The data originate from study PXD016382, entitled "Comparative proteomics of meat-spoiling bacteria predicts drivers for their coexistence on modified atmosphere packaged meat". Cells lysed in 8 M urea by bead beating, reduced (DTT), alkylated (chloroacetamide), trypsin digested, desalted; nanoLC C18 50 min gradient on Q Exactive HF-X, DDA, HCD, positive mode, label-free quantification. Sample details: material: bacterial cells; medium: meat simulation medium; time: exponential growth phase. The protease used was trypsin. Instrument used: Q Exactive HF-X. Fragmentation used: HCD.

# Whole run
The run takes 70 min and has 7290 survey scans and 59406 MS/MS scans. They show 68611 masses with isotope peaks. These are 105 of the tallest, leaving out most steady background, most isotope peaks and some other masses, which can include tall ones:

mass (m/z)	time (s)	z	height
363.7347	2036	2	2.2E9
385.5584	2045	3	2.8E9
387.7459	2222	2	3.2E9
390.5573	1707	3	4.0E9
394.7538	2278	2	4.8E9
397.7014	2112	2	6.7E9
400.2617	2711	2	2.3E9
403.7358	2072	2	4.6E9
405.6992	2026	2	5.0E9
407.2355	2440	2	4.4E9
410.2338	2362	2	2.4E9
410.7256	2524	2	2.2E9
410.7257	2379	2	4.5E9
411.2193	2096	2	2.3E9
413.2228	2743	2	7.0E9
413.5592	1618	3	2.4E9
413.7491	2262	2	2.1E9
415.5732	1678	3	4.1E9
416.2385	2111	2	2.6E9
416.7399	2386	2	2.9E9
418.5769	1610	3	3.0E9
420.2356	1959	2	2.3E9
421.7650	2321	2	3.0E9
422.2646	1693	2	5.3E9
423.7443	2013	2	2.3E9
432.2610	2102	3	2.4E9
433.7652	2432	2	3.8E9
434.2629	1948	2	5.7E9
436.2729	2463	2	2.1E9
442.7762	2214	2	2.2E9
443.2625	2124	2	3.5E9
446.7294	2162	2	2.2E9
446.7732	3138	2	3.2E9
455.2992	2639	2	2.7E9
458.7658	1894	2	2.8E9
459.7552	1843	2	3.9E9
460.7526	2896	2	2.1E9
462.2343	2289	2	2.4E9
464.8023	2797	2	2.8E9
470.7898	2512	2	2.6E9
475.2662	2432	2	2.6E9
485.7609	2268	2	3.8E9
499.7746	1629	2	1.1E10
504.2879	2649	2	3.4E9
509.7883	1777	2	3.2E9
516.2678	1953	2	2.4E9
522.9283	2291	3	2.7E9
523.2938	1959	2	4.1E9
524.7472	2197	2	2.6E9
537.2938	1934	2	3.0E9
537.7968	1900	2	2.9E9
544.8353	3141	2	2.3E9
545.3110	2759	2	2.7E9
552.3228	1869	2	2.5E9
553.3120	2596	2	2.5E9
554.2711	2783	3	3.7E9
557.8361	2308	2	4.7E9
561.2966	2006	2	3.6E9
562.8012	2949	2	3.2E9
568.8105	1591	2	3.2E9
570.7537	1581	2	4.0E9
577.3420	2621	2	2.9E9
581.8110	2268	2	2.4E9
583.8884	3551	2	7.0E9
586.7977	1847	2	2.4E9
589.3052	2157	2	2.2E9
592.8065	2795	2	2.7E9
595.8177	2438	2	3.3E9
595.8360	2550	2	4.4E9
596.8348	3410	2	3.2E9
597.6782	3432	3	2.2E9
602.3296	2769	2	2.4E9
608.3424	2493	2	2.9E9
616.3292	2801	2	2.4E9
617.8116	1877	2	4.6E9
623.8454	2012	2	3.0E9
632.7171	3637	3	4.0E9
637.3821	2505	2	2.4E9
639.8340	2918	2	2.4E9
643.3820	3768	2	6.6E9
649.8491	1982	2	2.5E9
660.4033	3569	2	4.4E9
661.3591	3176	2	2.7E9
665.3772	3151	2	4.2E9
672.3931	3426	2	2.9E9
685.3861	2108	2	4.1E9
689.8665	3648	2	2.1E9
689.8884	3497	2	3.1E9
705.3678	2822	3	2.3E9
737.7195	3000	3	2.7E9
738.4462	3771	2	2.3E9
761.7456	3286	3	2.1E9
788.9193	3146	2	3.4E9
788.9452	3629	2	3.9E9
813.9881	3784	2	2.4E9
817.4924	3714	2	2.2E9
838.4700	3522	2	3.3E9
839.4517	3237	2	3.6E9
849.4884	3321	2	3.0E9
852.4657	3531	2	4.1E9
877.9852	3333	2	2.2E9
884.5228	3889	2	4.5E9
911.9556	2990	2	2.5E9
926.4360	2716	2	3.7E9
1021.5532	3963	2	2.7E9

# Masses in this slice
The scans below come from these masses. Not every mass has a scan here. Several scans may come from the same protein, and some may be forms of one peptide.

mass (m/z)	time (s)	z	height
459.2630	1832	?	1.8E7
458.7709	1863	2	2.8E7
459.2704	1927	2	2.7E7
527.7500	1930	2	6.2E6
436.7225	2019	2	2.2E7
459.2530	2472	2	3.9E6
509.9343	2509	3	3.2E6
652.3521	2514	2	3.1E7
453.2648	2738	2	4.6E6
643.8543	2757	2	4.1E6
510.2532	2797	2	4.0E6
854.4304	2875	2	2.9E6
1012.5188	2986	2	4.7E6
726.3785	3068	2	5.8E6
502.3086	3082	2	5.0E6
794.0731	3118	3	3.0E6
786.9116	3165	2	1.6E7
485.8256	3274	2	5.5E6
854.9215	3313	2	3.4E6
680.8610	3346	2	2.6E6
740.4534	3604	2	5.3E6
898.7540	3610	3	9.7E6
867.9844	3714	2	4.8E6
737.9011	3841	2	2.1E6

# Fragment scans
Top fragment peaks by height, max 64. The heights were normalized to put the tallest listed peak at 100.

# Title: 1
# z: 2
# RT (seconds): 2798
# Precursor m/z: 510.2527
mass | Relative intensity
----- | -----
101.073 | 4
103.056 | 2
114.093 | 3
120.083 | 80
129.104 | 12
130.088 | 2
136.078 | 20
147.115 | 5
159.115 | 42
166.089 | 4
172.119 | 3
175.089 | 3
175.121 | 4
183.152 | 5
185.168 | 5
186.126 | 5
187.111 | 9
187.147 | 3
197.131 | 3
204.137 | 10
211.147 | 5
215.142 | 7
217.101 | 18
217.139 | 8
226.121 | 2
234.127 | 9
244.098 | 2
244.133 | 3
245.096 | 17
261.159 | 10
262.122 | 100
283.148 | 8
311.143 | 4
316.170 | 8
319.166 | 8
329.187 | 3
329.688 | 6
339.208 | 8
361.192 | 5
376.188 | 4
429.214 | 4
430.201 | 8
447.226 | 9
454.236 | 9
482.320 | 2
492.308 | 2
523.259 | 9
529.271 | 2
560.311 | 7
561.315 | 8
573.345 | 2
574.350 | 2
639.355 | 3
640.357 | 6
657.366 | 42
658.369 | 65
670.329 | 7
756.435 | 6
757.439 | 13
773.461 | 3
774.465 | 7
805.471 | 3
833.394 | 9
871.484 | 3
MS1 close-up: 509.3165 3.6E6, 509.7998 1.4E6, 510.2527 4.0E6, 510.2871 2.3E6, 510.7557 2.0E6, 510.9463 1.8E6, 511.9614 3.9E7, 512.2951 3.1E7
Leading candidate: SVYFFDNK
Confidence: near certain, 99%
Source protein: Peptidase M23 domain-containing protein (CNY62_01460, A0A1D2L760)
What each peak is:
imm. F: 120.08
y(1)-H2O: 129.10
y(1)-NH3: 130.09
imm. Y: 136.08
y(1): 147.12
a(2): 159.12
b(2): 187.11
y(2)-NH3: 244.13
y(2): 261.16
y(3): 376.19
y(4): 523.26
y(5): 670.33
y(6): 833.39

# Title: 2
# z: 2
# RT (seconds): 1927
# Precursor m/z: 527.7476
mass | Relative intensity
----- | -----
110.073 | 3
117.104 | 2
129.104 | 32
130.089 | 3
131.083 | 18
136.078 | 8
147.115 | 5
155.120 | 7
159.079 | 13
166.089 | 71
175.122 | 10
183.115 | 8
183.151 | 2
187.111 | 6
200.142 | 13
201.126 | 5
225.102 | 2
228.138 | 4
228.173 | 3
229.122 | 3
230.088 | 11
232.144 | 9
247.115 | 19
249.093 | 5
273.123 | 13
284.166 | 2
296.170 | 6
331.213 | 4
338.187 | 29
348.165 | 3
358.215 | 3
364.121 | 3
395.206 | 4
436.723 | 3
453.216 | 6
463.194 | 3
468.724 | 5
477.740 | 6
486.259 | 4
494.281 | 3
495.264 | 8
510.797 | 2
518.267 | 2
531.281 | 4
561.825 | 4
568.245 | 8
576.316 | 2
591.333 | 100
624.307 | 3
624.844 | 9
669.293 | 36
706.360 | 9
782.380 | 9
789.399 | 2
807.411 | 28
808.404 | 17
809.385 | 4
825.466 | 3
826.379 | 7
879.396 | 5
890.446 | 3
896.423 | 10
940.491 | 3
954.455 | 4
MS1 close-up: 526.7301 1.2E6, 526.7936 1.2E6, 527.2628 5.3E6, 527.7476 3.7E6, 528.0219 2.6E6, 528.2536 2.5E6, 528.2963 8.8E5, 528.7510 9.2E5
Leading candidate: SANITDDYR
Confidence: very likely, 90%
Source protein: Peptidase M23 domain-containing protein (CNY62_01460, A0A1D2L760)
What each peak is:
a(2): 131.08
imm. Y: 136.08
b(2): 159.08
y(1): 175.12
b(3): 273.12
y(2): 338.19
y(3): 453.22
y(4): 568.25
y(5): 669.29
y(6): 782.38
y(7)-NH3: 879.40
y(7): 896.42
Probable second peptide in the scan: VM[Oxidation]TDPYVGR, 2+, precursor 527.26. Ions: y(2) 232.14, b(2) 247.12, y(3) 331.21, b(3) 348.17, b(4) 463.19, y(4) 494.28, y(5) 591.33, y(6) 706.36, y(7) 807.41, y(8) 954.46

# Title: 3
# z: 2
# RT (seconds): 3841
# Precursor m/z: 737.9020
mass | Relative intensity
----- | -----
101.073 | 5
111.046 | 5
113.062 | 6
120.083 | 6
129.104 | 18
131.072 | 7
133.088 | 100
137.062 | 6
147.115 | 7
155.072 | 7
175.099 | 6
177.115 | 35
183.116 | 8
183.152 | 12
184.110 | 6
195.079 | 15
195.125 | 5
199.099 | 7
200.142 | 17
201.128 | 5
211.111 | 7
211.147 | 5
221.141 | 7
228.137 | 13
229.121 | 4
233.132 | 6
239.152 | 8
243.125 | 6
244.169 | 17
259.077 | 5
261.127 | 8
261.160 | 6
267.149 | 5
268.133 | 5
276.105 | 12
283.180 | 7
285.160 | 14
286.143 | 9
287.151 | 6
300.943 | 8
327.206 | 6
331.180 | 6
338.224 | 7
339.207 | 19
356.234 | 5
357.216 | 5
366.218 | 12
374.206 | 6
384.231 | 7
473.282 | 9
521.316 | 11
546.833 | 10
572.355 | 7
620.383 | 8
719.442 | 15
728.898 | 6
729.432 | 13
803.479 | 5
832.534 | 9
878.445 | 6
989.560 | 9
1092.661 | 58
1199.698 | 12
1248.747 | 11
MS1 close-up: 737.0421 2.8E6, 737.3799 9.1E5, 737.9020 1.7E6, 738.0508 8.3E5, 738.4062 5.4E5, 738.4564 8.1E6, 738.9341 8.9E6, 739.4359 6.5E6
Leading candidate: QM[Oxidation]PIWIDAFLPK
Confidence: very likely, 90%
Source protein: Putative RNA degradation protein putative phosphorylase or nucleotidyl transferase (BTBSAS_220002, A0A1D2KG50)
What each peak is:
a(1): 101.07
imm. F: 120.08
y(1)-H2O: 129.10
y(1): 147.12
y(2): 244.17
b(2)-NH3: 259.08
b(2): 276.11
precursor-H2O^2: 728.90
y(7): 803.48
y(8): 989.56
y(10): 1199.70
Probable second peptide in the scan: QVGVPYIVVFLNK, 2+, precursor 738.45. Ions: b(2) 228.14, y(2) 261.16, b(3) 285.16, b(4) 384.23, y(4) 521.32, y(5) 620.38, y(9) 1092.66, y(11) 1248.75

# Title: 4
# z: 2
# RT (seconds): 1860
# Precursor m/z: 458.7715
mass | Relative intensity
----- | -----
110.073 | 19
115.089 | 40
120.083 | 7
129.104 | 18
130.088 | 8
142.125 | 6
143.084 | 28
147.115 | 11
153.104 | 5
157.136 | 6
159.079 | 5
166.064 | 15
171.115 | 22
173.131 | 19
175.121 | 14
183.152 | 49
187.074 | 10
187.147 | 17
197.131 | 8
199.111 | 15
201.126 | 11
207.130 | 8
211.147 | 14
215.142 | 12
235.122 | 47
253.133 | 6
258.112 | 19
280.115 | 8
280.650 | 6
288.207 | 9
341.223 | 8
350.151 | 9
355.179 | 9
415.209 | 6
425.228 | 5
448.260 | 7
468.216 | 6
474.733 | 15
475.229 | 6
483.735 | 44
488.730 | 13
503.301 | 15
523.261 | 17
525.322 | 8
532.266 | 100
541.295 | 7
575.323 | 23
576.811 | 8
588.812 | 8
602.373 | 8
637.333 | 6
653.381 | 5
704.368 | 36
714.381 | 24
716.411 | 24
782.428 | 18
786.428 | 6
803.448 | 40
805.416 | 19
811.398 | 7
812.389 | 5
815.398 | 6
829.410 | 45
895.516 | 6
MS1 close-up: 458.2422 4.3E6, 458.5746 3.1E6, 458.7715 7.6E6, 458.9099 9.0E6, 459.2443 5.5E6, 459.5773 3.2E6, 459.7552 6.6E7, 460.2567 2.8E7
Leading candidate: ISNVNTLR
Confidence: very likely, 90%
Source protein: Uncharacterized protein (BTBSAS_70009, A0A1D2K0U4)
What each peak is:
a(2): 173.13
y(1): 175.12
b(2): 201.13
y(2): 288.21
y(4): 503.30
y(5): 602.37
y(6): 716.41
y(7)-NH3: 786.43
y(7): 803.45

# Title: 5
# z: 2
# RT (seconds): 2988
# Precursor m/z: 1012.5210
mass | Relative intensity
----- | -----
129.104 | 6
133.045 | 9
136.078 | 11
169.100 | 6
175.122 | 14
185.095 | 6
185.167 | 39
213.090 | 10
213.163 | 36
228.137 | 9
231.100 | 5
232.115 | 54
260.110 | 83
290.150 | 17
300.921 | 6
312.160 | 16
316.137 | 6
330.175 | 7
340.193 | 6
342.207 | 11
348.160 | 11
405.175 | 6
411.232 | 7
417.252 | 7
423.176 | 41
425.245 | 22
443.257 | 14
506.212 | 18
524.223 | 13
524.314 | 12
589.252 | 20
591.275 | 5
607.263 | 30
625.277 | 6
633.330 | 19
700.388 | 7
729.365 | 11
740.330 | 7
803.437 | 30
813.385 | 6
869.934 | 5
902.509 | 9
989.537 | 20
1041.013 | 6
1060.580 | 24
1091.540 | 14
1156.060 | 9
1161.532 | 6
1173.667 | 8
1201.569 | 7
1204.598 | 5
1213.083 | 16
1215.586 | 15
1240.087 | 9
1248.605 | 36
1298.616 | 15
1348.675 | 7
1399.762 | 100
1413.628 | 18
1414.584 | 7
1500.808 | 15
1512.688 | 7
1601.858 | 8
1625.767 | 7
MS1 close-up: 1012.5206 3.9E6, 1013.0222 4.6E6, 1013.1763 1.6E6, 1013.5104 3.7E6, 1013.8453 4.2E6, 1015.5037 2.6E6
Leading candidate: C[Carbamidomethyl]VYTTPEIASVGISEAQAK
Confidence: near certain, 99%
Source protein: Dihydrolipoyl dehydrogenase (lpdA, A0A1D2L484)
What each peak is:
y(1)-H2O: 129.10
a(1): 133.05
imm. Y: 136.08
a(2): 232.12
b(2): 260.11
PEI internal: 340.19
PEIA internal: 411.23
y(4): 417.25
b(3): 423.18
b(4)-H2O: 506.21
b(4): 524.22
b(5)-H2O: 607.26
b(5): 625.28
y(6): 633.33
y(14)^2: 700.39
y(8): 803.44
y(9): 902.51
y(10): 989.54
y(11): 1060.58
y(12): 1173.67
y(14): 1399.76
y(15): 1500.81
y(16): 1601.86
Probable second peptide in the scan: LVETVANETNEVILVDHNEAQQSVDDR, 3+, precursor 1013.18. Ions: y(1) 175.12, b(2) 213.16, y(2) 290.15, b(3) 342.21, b(4) 443.26, y(10) 1161.53, y(12) 1413.63, y(13) 1512.69, y(14) 1625.77

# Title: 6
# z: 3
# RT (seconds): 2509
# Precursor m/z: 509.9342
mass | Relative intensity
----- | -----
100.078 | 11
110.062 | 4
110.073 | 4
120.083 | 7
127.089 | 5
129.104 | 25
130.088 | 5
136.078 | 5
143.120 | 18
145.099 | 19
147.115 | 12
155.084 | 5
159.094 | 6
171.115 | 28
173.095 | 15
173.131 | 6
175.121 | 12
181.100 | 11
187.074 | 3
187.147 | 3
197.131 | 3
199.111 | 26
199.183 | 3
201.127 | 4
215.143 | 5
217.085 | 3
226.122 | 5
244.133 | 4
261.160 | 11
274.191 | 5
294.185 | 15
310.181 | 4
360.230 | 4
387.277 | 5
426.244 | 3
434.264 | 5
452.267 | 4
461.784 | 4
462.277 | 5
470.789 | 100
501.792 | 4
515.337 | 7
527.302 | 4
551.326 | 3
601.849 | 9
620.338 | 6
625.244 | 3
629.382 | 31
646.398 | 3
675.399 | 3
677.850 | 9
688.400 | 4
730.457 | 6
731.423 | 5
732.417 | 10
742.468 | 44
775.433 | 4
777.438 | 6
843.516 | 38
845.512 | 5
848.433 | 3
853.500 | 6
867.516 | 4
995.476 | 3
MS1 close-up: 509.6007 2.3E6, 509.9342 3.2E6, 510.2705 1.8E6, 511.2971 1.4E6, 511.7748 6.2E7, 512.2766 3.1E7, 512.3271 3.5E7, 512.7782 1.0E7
Leading candidate: ATDGEWHVTGIVNK at M+1
Confidence: near certain, 99%
Source protein: Peptidase M23 domain-containing protein (CNY62_01460, A0A1D2L760)
What each peak is:
imm. H: 110.07
y(1)-H2O: 129.10
y(1)-NH3: 130.09
a(2): 145.10
y(1): 147.12
b(2)-H2O: 155.08
imm. W: 159.09
b(2): 173.10
y(2)-NH3: 244.13
y(2): 261.16
y(3): 360.23
y(8)^2: 434.26
y(9)^2: 527.30
y(11)^2: 620.34
y(12)^2: 677.85
y(7): 730.46
y(8): 867.52

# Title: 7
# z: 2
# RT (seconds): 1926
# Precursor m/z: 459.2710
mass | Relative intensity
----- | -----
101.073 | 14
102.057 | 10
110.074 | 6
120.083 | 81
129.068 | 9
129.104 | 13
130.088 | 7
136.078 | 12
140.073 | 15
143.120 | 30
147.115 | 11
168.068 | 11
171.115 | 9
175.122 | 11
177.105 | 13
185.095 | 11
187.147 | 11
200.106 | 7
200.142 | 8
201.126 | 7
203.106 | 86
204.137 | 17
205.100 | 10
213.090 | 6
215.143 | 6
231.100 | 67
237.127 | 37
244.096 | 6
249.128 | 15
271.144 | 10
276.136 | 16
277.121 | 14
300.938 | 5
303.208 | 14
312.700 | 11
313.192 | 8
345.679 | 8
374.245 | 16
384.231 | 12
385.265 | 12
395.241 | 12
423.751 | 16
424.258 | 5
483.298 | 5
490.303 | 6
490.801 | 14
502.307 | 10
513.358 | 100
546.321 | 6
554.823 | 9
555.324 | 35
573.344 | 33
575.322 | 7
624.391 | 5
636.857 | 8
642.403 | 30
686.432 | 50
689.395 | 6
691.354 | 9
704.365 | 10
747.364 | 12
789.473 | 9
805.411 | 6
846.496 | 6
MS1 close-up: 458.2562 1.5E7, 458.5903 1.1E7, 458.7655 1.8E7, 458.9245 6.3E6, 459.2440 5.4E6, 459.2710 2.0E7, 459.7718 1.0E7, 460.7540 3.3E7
Leading candidate: AGFEPLRK
Confidence: near certain, 99%
Source protein: Putative RNA degradation protein putative phosphorylase or nucleotidyl transferase (BTBSAS_220002, A0A1D2KG50)
What each peak is:
a(2): 101.07
imm. E: 102.06
imm. F: 120.08
b(2): 129.07
y(1)-H2O: 129.10
y(1)-NH3: 130.09
y(1): 147.12
b(3): 276.14
y(5)-H2O^2: 312.70
y(5)-NH3^2: 313.19
y(6)^2: 395.24
y(7)^2: 423.75
y(4): 513.36
y(5)-H2O: 624.39
y(5): 642.40
y(6): 789.47
y(7): 846.50

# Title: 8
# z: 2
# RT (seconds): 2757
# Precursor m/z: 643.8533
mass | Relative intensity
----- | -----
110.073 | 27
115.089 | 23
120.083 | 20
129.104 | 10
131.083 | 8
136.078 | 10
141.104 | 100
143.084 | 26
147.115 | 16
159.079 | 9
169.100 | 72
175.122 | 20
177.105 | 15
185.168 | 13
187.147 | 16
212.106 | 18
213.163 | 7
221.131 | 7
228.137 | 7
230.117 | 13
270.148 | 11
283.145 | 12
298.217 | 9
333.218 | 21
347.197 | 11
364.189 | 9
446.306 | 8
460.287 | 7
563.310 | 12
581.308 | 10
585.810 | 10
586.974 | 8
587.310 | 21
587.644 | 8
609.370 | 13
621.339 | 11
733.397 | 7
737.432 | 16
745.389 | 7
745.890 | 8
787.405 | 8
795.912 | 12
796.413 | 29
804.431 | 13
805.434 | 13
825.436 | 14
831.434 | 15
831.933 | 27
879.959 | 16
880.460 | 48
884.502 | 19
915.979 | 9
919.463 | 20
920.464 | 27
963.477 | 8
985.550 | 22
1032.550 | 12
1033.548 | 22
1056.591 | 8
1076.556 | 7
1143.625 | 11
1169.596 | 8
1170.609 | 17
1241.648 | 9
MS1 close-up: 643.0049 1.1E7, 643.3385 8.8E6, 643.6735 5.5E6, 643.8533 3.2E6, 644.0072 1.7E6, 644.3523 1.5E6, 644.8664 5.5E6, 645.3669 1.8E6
Leading candidate: AASATFQYISVK at M+1
Confidence: near certain, 99%
Source protein: Peptidase M23 domain-containing protein (CNY62_01460, A0A1D2L760)
What each peak is:
a(2): 115.09
imm. F: 120.08
y(1)-H2O: 129.10
imm. Y: 136.08
b(2): 143.08
y(1): 147.12
b(3)-H2O: 212.11
b(3): 230.12
b(4)-H2O: 283.15
y(3): 333.22
y(4): 446.31
y(10)-H2O^2: 563.31
y(5): 609.37
y(6): 737.43
y(7): 884.50
y(8): 985.55
y(9): 1056.59
y(10): 1143.63

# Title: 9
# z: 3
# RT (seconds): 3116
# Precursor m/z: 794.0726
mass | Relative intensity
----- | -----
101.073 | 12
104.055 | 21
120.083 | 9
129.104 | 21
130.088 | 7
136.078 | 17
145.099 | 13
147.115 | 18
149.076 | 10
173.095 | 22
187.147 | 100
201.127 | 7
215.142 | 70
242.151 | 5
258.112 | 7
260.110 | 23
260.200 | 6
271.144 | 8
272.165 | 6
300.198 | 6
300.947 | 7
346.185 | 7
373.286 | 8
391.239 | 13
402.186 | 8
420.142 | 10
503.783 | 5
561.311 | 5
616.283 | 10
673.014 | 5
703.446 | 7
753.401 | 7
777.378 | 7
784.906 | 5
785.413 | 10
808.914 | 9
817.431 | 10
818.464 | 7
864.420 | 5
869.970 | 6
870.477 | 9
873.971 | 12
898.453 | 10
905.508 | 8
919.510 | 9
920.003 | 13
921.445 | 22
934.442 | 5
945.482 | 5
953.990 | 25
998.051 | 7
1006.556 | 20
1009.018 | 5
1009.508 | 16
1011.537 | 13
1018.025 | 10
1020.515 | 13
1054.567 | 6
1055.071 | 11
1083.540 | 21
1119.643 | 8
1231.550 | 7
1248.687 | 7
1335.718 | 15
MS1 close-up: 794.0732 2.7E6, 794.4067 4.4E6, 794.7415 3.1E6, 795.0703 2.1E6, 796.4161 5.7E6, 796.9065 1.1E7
Leading candidate: TLMQC[Carbamidomethyl]LQEQEITSDKSDLLK
Confidence: near certain, 99%
Source protein: Peptidase M23 domain-containing protein (CNY62_01460, A0A1D2L760)
What each peak is:
imm. Q: 101.07
imm. M: 104.06
y(1)-H2O: 129.10
y(1)-NH3: 130.09
y(1): 147.12
y(3)^2: 187.15
b(2): 215.14
LQ internal: 242.15
QE internal: 258.11
MQ internal: 260.11
y(2): 260.20
b(3): 346.19
y(3): 373.29
QC[Carbamidomethyl]L internal: 402.19
MQC[Carbamidomethyl] internal: 420.14
y(9)^2: 503.78
y(6): 703.45
y(13)^2: 753.40
y(14)-NH3^2: 808.91
y(14)^2: 817.43
y(15)^2: 873.97
y(8): 905.51
y(16)-NH3^2: 945.48
y(16)^2: 953.99
y(9): 1006.56
y(17)-H2O^2: 1009.02
y(17)-NH3^2: 1009.51
y(17)^2: 1018.03
y(18)^2: 1083.54
y(10): 1119.64
y(11): 1248.69
Probable second peptide in the scan: ELPKGDDETYTIVGSAEADPFK, 3+, precursor 794.73. Ions: y(3) 391.24, y(8) 864.42, y(9) 921.45, y(10) 1020.52

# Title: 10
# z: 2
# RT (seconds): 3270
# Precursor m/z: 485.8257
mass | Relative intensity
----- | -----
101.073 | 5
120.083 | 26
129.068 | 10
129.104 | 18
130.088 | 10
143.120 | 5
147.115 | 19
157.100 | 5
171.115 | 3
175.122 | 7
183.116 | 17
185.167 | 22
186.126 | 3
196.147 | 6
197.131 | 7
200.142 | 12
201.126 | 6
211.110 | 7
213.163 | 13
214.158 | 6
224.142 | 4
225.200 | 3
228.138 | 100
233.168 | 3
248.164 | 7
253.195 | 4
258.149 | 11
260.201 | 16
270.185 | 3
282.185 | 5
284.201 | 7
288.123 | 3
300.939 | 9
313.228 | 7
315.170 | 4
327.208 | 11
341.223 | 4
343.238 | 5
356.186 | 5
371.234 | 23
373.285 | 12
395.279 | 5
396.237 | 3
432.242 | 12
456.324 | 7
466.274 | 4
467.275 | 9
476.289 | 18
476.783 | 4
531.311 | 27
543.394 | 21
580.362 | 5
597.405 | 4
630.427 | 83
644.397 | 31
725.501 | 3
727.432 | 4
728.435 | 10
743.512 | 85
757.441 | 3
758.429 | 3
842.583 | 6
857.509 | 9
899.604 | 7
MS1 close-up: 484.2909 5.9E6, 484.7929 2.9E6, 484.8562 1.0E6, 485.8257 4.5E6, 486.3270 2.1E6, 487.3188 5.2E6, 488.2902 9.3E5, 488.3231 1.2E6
Leading candidate: AGVLSGILIK
Confidence: near certain, 99%
Source protein: Peptidase M23 domain-containing protein (CNY62_01460, A0A1D2L760)
What each peak is:
a(2): 101.07
b(2): 129.07
y(1)-H2O: 129.10
y(1)-NH3: 130.09
GI-CO internal: 143.12
y(1): 147.12
GV internal: 157.10
GI internal: 171.12
LS-H2O internal: 183.12
VL-CO internal: 185.17
a(3): 200.14
LS internal: 201.13
VL internal: 213.16
b(3): 228.14
LSG internal: 258.15
y(2): 260.20
GVL internal: 270.19
GIL internal: 284.20
a(4): 313.23
b(4): 341.22
LSGI internal: 371.23
y(3): 373.29
y(5): 543.39
y(6): 630.43
y(7)-H2O: 725.50
y(7): 743.51
y(8): 842.58
y(9): 899.60
Probable second peptide in the scan: LNVLVAWR, 2+, precursor 485.80. Ions: y(1) 175.12, b(3) 327.21, y(3) 432.24, y(4) 531.31, y(5) 644.40, y(7) 857.51

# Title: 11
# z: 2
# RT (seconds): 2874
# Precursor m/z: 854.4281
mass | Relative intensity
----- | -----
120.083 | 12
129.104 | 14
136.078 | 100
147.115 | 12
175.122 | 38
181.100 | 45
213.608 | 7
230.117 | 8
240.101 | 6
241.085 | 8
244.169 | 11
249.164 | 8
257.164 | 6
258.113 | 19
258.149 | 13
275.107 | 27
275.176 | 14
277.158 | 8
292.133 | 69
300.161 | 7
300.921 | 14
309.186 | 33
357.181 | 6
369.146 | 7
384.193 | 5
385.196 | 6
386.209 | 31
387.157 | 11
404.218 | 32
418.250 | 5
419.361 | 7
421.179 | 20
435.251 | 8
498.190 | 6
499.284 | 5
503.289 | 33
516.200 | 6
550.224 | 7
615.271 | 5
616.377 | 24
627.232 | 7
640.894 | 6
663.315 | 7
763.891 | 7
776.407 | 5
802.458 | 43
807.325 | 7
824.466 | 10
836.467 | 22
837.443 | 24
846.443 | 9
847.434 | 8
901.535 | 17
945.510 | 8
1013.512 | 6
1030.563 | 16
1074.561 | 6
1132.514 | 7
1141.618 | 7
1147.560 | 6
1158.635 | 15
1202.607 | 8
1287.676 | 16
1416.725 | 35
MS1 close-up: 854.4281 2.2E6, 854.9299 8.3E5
Leading candidate: YQEEQEVWLVEQK
Confidence: near certain, 99%
Source protein: Uncharacterized protein (BTBSAS_70009, A0A1D2K0U4)
What each peak is:
y(1)-H2O: 129.10
imm. Y: 136.08
y(1): 147.12
QE-CO internal: 230.12
QE-H2O internal: 240.10
y(2)-H2O: 257.16
QE internal: 258.11
y(2)-NH3: 258.15
b(2)-NH3: 275.11
y(2): 275.18
b(2): 292.13
QEV internal: 357.18
QEE-H2O internal: 369.15
y(3)-H2O: 386.21
QEE internal: 387.16
y(3): 404.22
b(3): 421.18
y(4): 503.29
EEQE internal: 516.20
b(4): 550.22
y(5): 616.38
y(12)-H2O^2: 763.89
y(6): 802.46
b(6): 807.33
y(7): 901.54
y(8): 1030.56
y(9)-NH3: 1141.62
y(9): 1158.64
y(10): 1287.68
y(11): 1416.73

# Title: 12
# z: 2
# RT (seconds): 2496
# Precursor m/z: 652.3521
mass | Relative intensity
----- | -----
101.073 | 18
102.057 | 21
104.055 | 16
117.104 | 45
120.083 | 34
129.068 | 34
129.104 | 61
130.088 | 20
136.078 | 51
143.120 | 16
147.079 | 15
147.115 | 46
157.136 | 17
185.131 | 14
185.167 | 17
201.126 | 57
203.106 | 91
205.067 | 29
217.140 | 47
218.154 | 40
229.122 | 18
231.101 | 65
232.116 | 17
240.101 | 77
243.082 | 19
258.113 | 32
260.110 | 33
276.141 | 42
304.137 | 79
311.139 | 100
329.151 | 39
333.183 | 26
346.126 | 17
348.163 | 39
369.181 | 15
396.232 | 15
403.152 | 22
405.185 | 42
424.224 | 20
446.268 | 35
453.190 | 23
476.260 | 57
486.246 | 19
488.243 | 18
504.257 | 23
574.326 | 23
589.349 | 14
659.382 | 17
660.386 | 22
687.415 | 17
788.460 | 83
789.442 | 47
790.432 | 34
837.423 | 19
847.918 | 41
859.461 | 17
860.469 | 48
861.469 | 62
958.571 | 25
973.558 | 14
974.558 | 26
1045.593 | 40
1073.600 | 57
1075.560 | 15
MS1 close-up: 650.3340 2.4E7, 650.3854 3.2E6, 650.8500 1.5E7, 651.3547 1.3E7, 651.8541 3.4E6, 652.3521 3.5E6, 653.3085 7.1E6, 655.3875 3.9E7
Leading candidate: TEDGITIQAEVK
Confidence: near certain, 99%
Source protein: Dihydrolipoyl dehydrogenase (lpdA, A0A1D2L484)
What each peak is:
imm. Q: 101.07
imm. E: 102.06
y(1)-H2O: 129.10
y(1)-NH3: 130.09
y(1): 147.12
a(2): 203.11
b(2): 231.10
b(3): 346.13
b(4): 403.15
y(4): 446.27
y(5): 574.33
y(6): 687.42
y(7): 788.46
y(9): 958.57
y(10): 1073.60
Probable second peptide in the scan: EQALAEAAAIDAK, 2+, precursor 650.85. Ions: y(2) 218.15, b(2) 258.11, b(3) 329.15, y(3) 333.18, y(7) 659.38, y(9) 859.46

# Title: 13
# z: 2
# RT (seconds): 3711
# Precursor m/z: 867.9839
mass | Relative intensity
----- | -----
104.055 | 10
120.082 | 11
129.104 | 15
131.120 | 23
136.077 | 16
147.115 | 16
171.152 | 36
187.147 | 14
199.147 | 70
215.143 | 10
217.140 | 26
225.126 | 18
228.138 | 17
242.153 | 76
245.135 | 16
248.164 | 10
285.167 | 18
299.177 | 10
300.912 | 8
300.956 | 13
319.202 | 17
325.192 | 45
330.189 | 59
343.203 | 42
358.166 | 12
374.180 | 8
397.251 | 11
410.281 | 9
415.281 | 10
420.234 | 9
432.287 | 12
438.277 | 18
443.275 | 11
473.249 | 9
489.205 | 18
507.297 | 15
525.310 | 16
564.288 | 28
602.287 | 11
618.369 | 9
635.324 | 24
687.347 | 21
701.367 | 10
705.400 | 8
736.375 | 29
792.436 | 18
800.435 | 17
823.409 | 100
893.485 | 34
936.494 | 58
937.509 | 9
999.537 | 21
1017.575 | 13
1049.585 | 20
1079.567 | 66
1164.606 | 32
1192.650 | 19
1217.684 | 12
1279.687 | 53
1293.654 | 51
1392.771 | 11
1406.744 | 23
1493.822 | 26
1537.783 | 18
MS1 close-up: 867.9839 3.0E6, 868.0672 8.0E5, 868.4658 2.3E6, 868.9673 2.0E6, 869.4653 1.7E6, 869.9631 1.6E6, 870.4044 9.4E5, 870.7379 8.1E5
Leading candidate: LQTISIWTSSWLATK
Confidence: near certain, 99%
Source protein: Uncharacterized protein (BTBSAS_70009, A0A1D2K0U4)
What each peak is:
y(1)-H2O: 129.10
y(1): 147.12
b(2)-NH3: 225.13
b(2): 242.15
y(2): 248.16
y(3): 319.20
b(3)-H2O: 325.19
b(3): 343.20
y(4): 432.29
b(4)-H2O: 438.28
b(5)-H2O: 525.31
y(5): 618.37
y(6): 705.40
y(7): 792.44
y(8): 893.49
y(9): 1079.57
y(10): 1192.65
y(11): 1279.69
y(12): 1392.77
y(13): 1493.82

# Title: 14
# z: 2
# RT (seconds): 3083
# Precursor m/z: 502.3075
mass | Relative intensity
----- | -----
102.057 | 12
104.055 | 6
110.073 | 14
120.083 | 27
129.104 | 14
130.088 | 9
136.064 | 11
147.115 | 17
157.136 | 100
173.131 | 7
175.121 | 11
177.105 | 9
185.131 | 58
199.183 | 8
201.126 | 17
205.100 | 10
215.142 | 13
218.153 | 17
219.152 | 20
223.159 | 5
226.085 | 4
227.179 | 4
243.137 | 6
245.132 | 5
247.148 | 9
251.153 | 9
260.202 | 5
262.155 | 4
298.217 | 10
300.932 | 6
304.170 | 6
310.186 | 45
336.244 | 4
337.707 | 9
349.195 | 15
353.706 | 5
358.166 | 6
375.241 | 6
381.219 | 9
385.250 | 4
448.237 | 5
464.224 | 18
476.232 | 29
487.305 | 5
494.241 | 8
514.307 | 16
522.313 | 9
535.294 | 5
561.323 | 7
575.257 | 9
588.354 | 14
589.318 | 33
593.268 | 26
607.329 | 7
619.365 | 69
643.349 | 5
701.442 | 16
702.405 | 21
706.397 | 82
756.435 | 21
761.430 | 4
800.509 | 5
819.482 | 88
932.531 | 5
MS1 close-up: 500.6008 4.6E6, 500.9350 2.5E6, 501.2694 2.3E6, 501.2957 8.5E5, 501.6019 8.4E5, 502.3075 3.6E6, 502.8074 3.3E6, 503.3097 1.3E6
Leading candidate: AIISPFISR
Confidence: near certain, 99%
Source protein: Anion ABC transporter (Permease)-Major facilitator superfamily MFS_1 transporter (BTBSAS_10108, A0A1D2KVI3)
What each peak is:
imm. F: 120.08
a(2): 157.14
IS-CO internal: 173.13
y(1): 175.12
b(2): 185.13
II-CO internal: 199.18
IS internal: 201.13
II internal: 227.18
PF internal: 245.13
y(2): 262.16
b(3): 298.22
y(5)^2: 310.19
y(6)^2: 353.71
y(3): 375.24
b(4): 385.25
y(4): 522.31
y(5): 619.37
y(6): 706.40
y(7): 819.48

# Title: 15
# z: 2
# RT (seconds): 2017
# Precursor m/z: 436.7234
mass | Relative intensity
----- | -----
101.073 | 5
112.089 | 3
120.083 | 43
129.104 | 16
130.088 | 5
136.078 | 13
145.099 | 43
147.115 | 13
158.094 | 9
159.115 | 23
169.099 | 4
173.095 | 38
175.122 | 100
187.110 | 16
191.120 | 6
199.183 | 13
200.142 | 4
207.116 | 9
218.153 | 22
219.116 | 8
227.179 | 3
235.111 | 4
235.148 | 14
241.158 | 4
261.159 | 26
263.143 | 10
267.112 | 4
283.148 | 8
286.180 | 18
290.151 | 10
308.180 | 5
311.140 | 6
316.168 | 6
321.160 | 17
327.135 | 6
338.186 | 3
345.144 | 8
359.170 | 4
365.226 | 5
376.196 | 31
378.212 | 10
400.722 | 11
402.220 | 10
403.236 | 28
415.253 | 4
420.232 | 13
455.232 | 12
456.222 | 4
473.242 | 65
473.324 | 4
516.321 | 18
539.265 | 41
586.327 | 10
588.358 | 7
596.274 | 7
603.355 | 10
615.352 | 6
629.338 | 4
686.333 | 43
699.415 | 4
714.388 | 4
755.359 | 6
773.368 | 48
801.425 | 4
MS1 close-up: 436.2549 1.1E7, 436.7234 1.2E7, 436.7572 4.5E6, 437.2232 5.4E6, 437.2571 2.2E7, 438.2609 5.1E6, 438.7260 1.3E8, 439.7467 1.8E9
Leading candidate: VSFYSNR
Confidence: near certain, 99%
Source protein: Anion ABC transporter (Permease)-Major facilitator superfamily MFS_1 transporter (BTBSAS_10108, A0A1D2KVI3)
What each peak is:
imm. R-NH3: 112.09
imm. F: 120.08
imm. Y: 136.08
y(1)-NH3: 158.09
a(2): 159.12
b(2)-H2O: 169.10
y(1): 175.12
b(2): 187.11
SF-CO internal: 207.12
SF internal: 235.11
b(3)-H2O: 316.17
y(3)-NH3: 359.17
y(3): 376.20
y(4): 539.27
y(5): 686.33
y(6)-H2O: 755.36
y(6): 773.37

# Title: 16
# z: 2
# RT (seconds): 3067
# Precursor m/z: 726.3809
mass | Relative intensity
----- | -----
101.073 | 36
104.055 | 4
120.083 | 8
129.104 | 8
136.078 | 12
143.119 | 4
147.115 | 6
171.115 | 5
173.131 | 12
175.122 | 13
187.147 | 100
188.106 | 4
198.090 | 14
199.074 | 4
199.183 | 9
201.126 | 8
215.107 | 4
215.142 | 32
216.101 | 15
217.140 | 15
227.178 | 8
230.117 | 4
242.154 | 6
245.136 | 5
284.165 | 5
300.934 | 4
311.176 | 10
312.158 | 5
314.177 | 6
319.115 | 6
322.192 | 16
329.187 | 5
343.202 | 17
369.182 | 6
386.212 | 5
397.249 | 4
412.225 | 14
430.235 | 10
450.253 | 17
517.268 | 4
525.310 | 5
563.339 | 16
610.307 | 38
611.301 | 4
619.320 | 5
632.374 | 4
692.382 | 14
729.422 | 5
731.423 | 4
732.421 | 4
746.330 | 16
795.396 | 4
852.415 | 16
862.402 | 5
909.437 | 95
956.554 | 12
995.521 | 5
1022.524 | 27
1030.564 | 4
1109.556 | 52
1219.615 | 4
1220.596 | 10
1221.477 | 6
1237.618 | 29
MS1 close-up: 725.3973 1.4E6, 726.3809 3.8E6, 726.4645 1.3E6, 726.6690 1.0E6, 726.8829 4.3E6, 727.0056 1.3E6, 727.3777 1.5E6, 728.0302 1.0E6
Leading candidate: TIQSLGC[Carbamidomethyl]ELQFR
Confidence: near certain, 99%
Source protein: Peptidase M23 domain-containing protein (CNY62_01460, A0A1D2L760)
What each peak is:
imm. Q: 101.07
imm. F: 120.08
LG-CO internal: 143.12
LG internal: 171.12
SL-CO internal: 173.13
y(1): 175.12
a(2): 187.15
QS-CO internal: 188.11
QS-H2O internal: 198.09
SL internal: 201.13
b(2): 215.14
QS internal: 216.10
IQ internal: 242.15
IQS-H2O internal: 311.18
y(2): 322.19
IQS internal: 329.19
b(3): 343.20
b(4)-H2O: 412.23
b(4): 430.24
y(3): 450.25
b(5)-H2O: 525.31
y(4): 563.34
y(10)-H2O^2: 610.31
y(5): 692.38
y(6): 852.42
y(7): 909.44
y(8): 1022.52
y(9): 1109.56
y(10)-H2O: 1219.62
y(10)-NH3: 1220.60
y(10): 1237.62

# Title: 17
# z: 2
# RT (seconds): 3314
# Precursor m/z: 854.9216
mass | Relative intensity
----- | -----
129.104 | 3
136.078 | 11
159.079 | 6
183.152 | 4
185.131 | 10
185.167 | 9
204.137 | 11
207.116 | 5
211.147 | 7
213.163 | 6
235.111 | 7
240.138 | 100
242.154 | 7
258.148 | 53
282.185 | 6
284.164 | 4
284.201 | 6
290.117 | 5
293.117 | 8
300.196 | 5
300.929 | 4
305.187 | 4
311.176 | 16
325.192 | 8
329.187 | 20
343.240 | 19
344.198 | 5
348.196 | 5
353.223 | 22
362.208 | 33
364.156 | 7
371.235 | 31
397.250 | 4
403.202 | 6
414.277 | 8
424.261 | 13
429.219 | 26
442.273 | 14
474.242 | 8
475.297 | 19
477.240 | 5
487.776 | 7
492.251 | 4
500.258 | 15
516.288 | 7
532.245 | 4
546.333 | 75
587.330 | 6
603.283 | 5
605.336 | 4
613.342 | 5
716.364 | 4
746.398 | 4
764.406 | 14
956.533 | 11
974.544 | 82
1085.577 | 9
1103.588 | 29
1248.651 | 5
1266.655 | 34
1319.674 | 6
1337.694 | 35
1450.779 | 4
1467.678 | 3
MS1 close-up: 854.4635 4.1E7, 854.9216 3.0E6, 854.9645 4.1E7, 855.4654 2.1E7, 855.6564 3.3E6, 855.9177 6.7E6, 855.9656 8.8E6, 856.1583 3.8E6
Leading candidate: IQEEEIDAEIMNFK
Confidence: toss-up, 60%
Source protein: Peptidase M23 domain-containing protein (CNY62_01460, A0A1D2L760), if the peptide is right
What each peak is:
y(1)-H2O: 129.10
b(2): 242.15
y(12): 1467.68

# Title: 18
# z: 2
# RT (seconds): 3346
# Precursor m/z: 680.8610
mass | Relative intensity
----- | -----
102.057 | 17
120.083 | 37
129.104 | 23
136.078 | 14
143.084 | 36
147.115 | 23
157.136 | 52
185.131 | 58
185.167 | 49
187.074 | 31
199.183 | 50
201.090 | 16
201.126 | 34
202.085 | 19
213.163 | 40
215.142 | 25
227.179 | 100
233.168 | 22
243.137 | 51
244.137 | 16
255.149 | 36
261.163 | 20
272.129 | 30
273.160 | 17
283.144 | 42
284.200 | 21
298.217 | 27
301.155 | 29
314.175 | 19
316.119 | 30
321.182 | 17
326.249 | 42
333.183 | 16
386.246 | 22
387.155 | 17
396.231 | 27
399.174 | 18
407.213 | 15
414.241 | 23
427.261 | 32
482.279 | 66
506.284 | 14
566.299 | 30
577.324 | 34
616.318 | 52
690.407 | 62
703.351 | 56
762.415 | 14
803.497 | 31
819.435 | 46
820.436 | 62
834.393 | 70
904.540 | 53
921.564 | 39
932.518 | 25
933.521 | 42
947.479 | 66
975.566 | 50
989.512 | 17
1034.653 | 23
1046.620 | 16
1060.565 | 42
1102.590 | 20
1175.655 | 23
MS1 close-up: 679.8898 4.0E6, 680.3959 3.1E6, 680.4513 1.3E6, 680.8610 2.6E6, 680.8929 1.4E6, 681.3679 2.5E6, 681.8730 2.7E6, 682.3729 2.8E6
Leading candidate: GGSVLLMSPWDAK
Confidence: near certain, 99%
Source protein: Peptidase M23 domain-containing protein (CNY62_01460, A0A1D2L760)
What each peak is:
y(1)-H2O: 129.10
y(1): 147.12
y(2)-NH3: 201.13
b(3): 202.09
a(4): 273.16
b(4)-H2O: 283.14
b(4): 301.16
VLL internal: 326.25
y(3): 333.18
a(5): 386.25
b(5)-H2O: 396.23
PWD internal: 399.17
b(5): 414.24
y(5): 616.32
y(6): 703.35
y(7): 834.39
y(8): 947.48
y(9): 1060.57
Probable second peptide in the scan: AILELGGVADVSSK, 2+, precursor 679.89. Ions: b(2) 185.13, b(3) 298.22, y(3) 321.18, b(4) 427.26, y(8) 762.42, y(9) 819.44, y(10) 932.52

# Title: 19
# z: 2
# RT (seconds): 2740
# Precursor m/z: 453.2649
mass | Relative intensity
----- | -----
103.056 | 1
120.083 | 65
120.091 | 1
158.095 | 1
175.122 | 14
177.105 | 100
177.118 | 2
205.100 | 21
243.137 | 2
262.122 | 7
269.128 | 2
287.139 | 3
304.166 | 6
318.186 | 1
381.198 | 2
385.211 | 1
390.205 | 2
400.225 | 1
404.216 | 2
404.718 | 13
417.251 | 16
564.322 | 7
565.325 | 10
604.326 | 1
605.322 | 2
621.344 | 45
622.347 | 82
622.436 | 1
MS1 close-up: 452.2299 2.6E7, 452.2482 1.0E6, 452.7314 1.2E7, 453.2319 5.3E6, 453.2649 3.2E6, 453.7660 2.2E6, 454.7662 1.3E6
Leading candidate: GQAFLELK
Confidence: toss-up, 60%
Source protein: Peptidase M23 domain-containing protein (CNY62_01460, A0A1D2L760), if the peptide is right
What each peak is:
imm. F: 120.08
a(2): 158.10

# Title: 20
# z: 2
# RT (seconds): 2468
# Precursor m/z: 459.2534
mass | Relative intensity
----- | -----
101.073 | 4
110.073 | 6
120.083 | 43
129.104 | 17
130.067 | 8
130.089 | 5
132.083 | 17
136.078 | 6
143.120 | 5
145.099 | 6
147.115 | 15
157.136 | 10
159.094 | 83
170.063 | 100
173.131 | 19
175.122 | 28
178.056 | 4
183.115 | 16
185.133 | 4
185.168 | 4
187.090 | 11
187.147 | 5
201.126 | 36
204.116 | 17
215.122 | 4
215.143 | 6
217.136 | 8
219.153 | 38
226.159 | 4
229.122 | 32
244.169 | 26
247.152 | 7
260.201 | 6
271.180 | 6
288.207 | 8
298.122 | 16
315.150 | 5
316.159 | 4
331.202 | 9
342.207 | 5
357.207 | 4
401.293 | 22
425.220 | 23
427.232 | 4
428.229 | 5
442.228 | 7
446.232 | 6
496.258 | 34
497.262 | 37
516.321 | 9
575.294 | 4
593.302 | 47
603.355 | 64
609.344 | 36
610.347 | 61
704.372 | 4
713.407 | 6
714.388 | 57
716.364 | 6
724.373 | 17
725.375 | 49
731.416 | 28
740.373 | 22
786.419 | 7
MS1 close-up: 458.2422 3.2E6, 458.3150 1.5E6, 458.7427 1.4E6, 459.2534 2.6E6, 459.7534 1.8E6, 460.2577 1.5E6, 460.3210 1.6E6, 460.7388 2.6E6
Leading candidate: WQSDIIR
Confidence: near certain, 99%
Source protein: Peptidase M23 domain-containing protein (CNY62_01460, A0A1D2L760)
What each peak is:
imm. Q: 101.07
imm. W: 159.09
y(1): 175.12
y(2)-NH3: 271.18
y(2): 288.21
b(2)-NH3: 298.12
b(2): 315.15
DII internal: 342.21
y(6)-H2O^2: 357.21
y(3): 401.29
y(4): 516.32
y(5): 603.36
y(6)-H2O: 713.41
y(6)-NH3: 714.39
b(6)-H2O: 725.38
y(6): 731.42

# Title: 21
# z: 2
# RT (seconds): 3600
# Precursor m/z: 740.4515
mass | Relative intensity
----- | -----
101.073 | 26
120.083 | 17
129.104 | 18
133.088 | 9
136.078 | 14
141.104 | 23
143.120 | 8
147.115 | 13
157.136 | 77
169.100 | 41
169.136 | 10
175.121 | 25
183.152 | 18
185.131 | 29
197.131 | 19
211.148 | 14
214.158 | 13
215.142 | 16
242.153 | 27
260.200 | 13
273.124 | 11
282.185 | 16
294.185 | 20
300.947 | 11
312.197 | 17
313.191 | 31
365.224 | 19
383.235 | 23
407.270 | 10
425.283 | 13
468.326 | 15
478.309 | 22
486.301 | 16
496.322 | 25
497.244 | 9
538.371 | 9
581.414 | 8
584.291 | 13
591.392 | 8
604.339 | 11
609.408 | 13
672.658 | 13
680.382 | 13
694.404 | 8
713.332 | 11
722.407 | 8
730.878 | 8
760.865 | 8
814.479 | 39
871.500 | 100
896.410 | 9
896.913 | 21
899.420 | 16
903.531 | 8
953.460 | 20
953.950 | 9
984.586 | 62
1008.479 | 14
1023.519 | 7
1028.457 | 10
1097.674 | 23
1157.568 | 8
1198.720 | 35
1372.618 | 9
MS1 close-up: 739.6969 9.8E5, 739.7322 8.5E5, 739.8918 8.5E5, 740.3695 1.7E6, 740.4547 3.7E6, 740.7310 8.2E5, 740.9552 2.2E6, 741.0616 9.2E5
Leading candidate: APITLLGPLTNEIK
Confidence: near certain, 99%
Source protein: Anion ABC transporter (Permease)-Major facilitator superfamily MFS_1 transporter (BTBSAS_10108, A0A1D2KVI3)
What each peak is:
y(1)-H2O: 129.10
a(2): 141.10
y(1): 147.12
b(2): 169.10
PI-CO internal: 183.15
IT-H2O internal: 197.13
PI internal: 211.15
IT internal: 215.14
y(2): 260.20
b(3): 282.19
PIT-H2O internal: 294.19
PIT internal: 312.20
b(4)-H2O: 365.22
b(4): 383.24
PITL internal: 425.28
a(5): 468.33
b(5)-H2O: 478.31
b(5): 496.32
PITLL internal: 538.37
a(6): 581.41
b(6)-H2O: 591.39
y(5): 604.34
b(6): 609.41
y(7): 814.48
y(8): 871.50
y(9): 984.59
y(10): 1097.67
y(11): 1198.72
Probable second peptide in the scan: AIQLSNAFTDKEWEFFDR, 3+, precursor 739.70. Ions: y(1) 175.12, b(2) 185.13, b(3) 313.19, y(4) 584.29, y(5) 713.33, y(6) 899.42, y(7) 1028.46

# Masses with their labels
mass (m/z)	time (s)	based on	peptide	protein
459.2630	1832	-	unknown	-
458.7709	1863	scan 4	ISNVNTLR	Uncharacterized protein (A0A1D2K0U4)
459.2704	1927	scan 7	AGFEPLRK	Putative RNA degradation protein putative phosphorylase or nucleotidyl transferase (A0A1D2KG50)
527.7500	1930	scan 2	SANITDDYR	Peptidase M23 domain-containing protein (A0A1D2L760)
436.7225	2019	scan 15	VSFYSNR	Anion ABC transporter (Permease)-Major facilitator superfamily MFS_1 transporter (A0A1D2KVI3)
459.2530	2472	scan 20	WQSDIIR	Peptidase M23 domain-containing protein (A0A1D2L760)
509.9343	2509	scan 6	ATDGEWHVTGIVNK at M+1	Peptidase M23 domain-containing protein (A0A1D2L760)
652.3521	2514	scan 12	TEDGITIQAEVK	lpdA
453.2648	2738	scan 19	GQAFLELK (uncertain)	Peptidase M23 domain-containing protein (A0A1D2L760), if the peptide is right
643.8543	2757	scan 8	AASATFQYISVK at M+1	Peptidase M23 domain-containing protein (A0A1D2L760)
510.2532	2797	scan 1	SVYFFDNK	Peptidase M23 domain-containing protein (A0A1D2L760)
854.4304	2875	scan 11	YQEEQEVWLVEQK	Uncharacterized protein (A0A1D2K0U4)
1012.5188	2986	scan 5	C[Carbamidomethyl]VYTTPEIASVGISEAQAK	lpdA
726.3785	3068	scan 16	TIQSLGC[Carbamidomethyl]ELQFR	Peptidase M23 domain-containing protein (A0A1D2L760)
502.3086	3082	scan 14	AIISPFISR	Anion ABC transporter (Permease)-Major facilitator superfamily MFS_1 transporter (A0A1D2KVI3)
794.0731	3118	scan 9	TLMQC[Carbamidomethyl]LQEQEITSDKSDLLK	Peptidase M23 domain-containing protein (A0A1D2L760)
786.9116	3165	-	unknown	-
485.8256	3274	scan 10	AGVLSGILIK	Peptidase M23 domain-containing protein (A0A1D2L760)
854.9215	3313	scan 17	IQEEEIDAEIMNFK (uncertain)	Peptidase M23 domain-containing protein (A0A1D2L760), if the peptide is right
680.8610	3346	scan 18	GGSVLLMSPWDAK	Peptidase M23 domain-containing protein (A0A1D2L760)
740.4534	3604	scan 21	APITLLGPLTNEIK	Anion ABC transporter (Permease)-Major facilitator superfamily MFS_1 transporter (A0A1D2KVI3)
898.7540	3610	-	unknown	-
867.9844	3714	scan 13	LQTISIWTSSWLATK	Uncharacterized protein (A0A1D2K0U4)
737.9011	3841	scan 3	QM[Oxidation]PIWIDAFLPK	Putative RNA degradation protein putative phosphorylase or nucleotidyl transferase (A0A1D2KG50)

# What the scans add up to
- Scans 1, 2, 6, 8, 9, 10, 16, 18 and 20: 9 peptides of Peptidase M23 domain-containing protein (CNY62_01460, A0A1D2L760). These scans cover residues 2-9, 20-39, 119-144, 149-160, 384-390, 394-406, 467-476 and 694-702 of its 916 residues. Scans 17 and 19 may belong here too.
- Scans 3 and 7: 2 peptides of Putative RNA degradation protein putative phosphorylase or nucleotidyl transferase (BTBSAS_220002, A0A1D2KG50). These scans cover residues 89-108 of its 113 residues.
- Scans 4, 11 and 13: 3 peptides of Uncharacterized protein (BTBSAS_70009, A0A1D2K0U4). These scans cover residues 13-20, 28-40 and 71-85 of its 134 residues.
- Scans 5 and 12: 2 peptides of Dihydrolipoyl dehydrogenase (lpdA, A0A1D2L484). These scans cover residues 259-270 and 364-382 of its 480 residues.
- Scans 14, 15 and 21: 3 peptides of Anion ABC transporter (Permease)-Major facilitator superfamily MFS_1 transporter (BTBSAS_10108, A0A1D2KVI3). These scans cover residues 27-40, 62-70 and 401-407 of its 409 residues.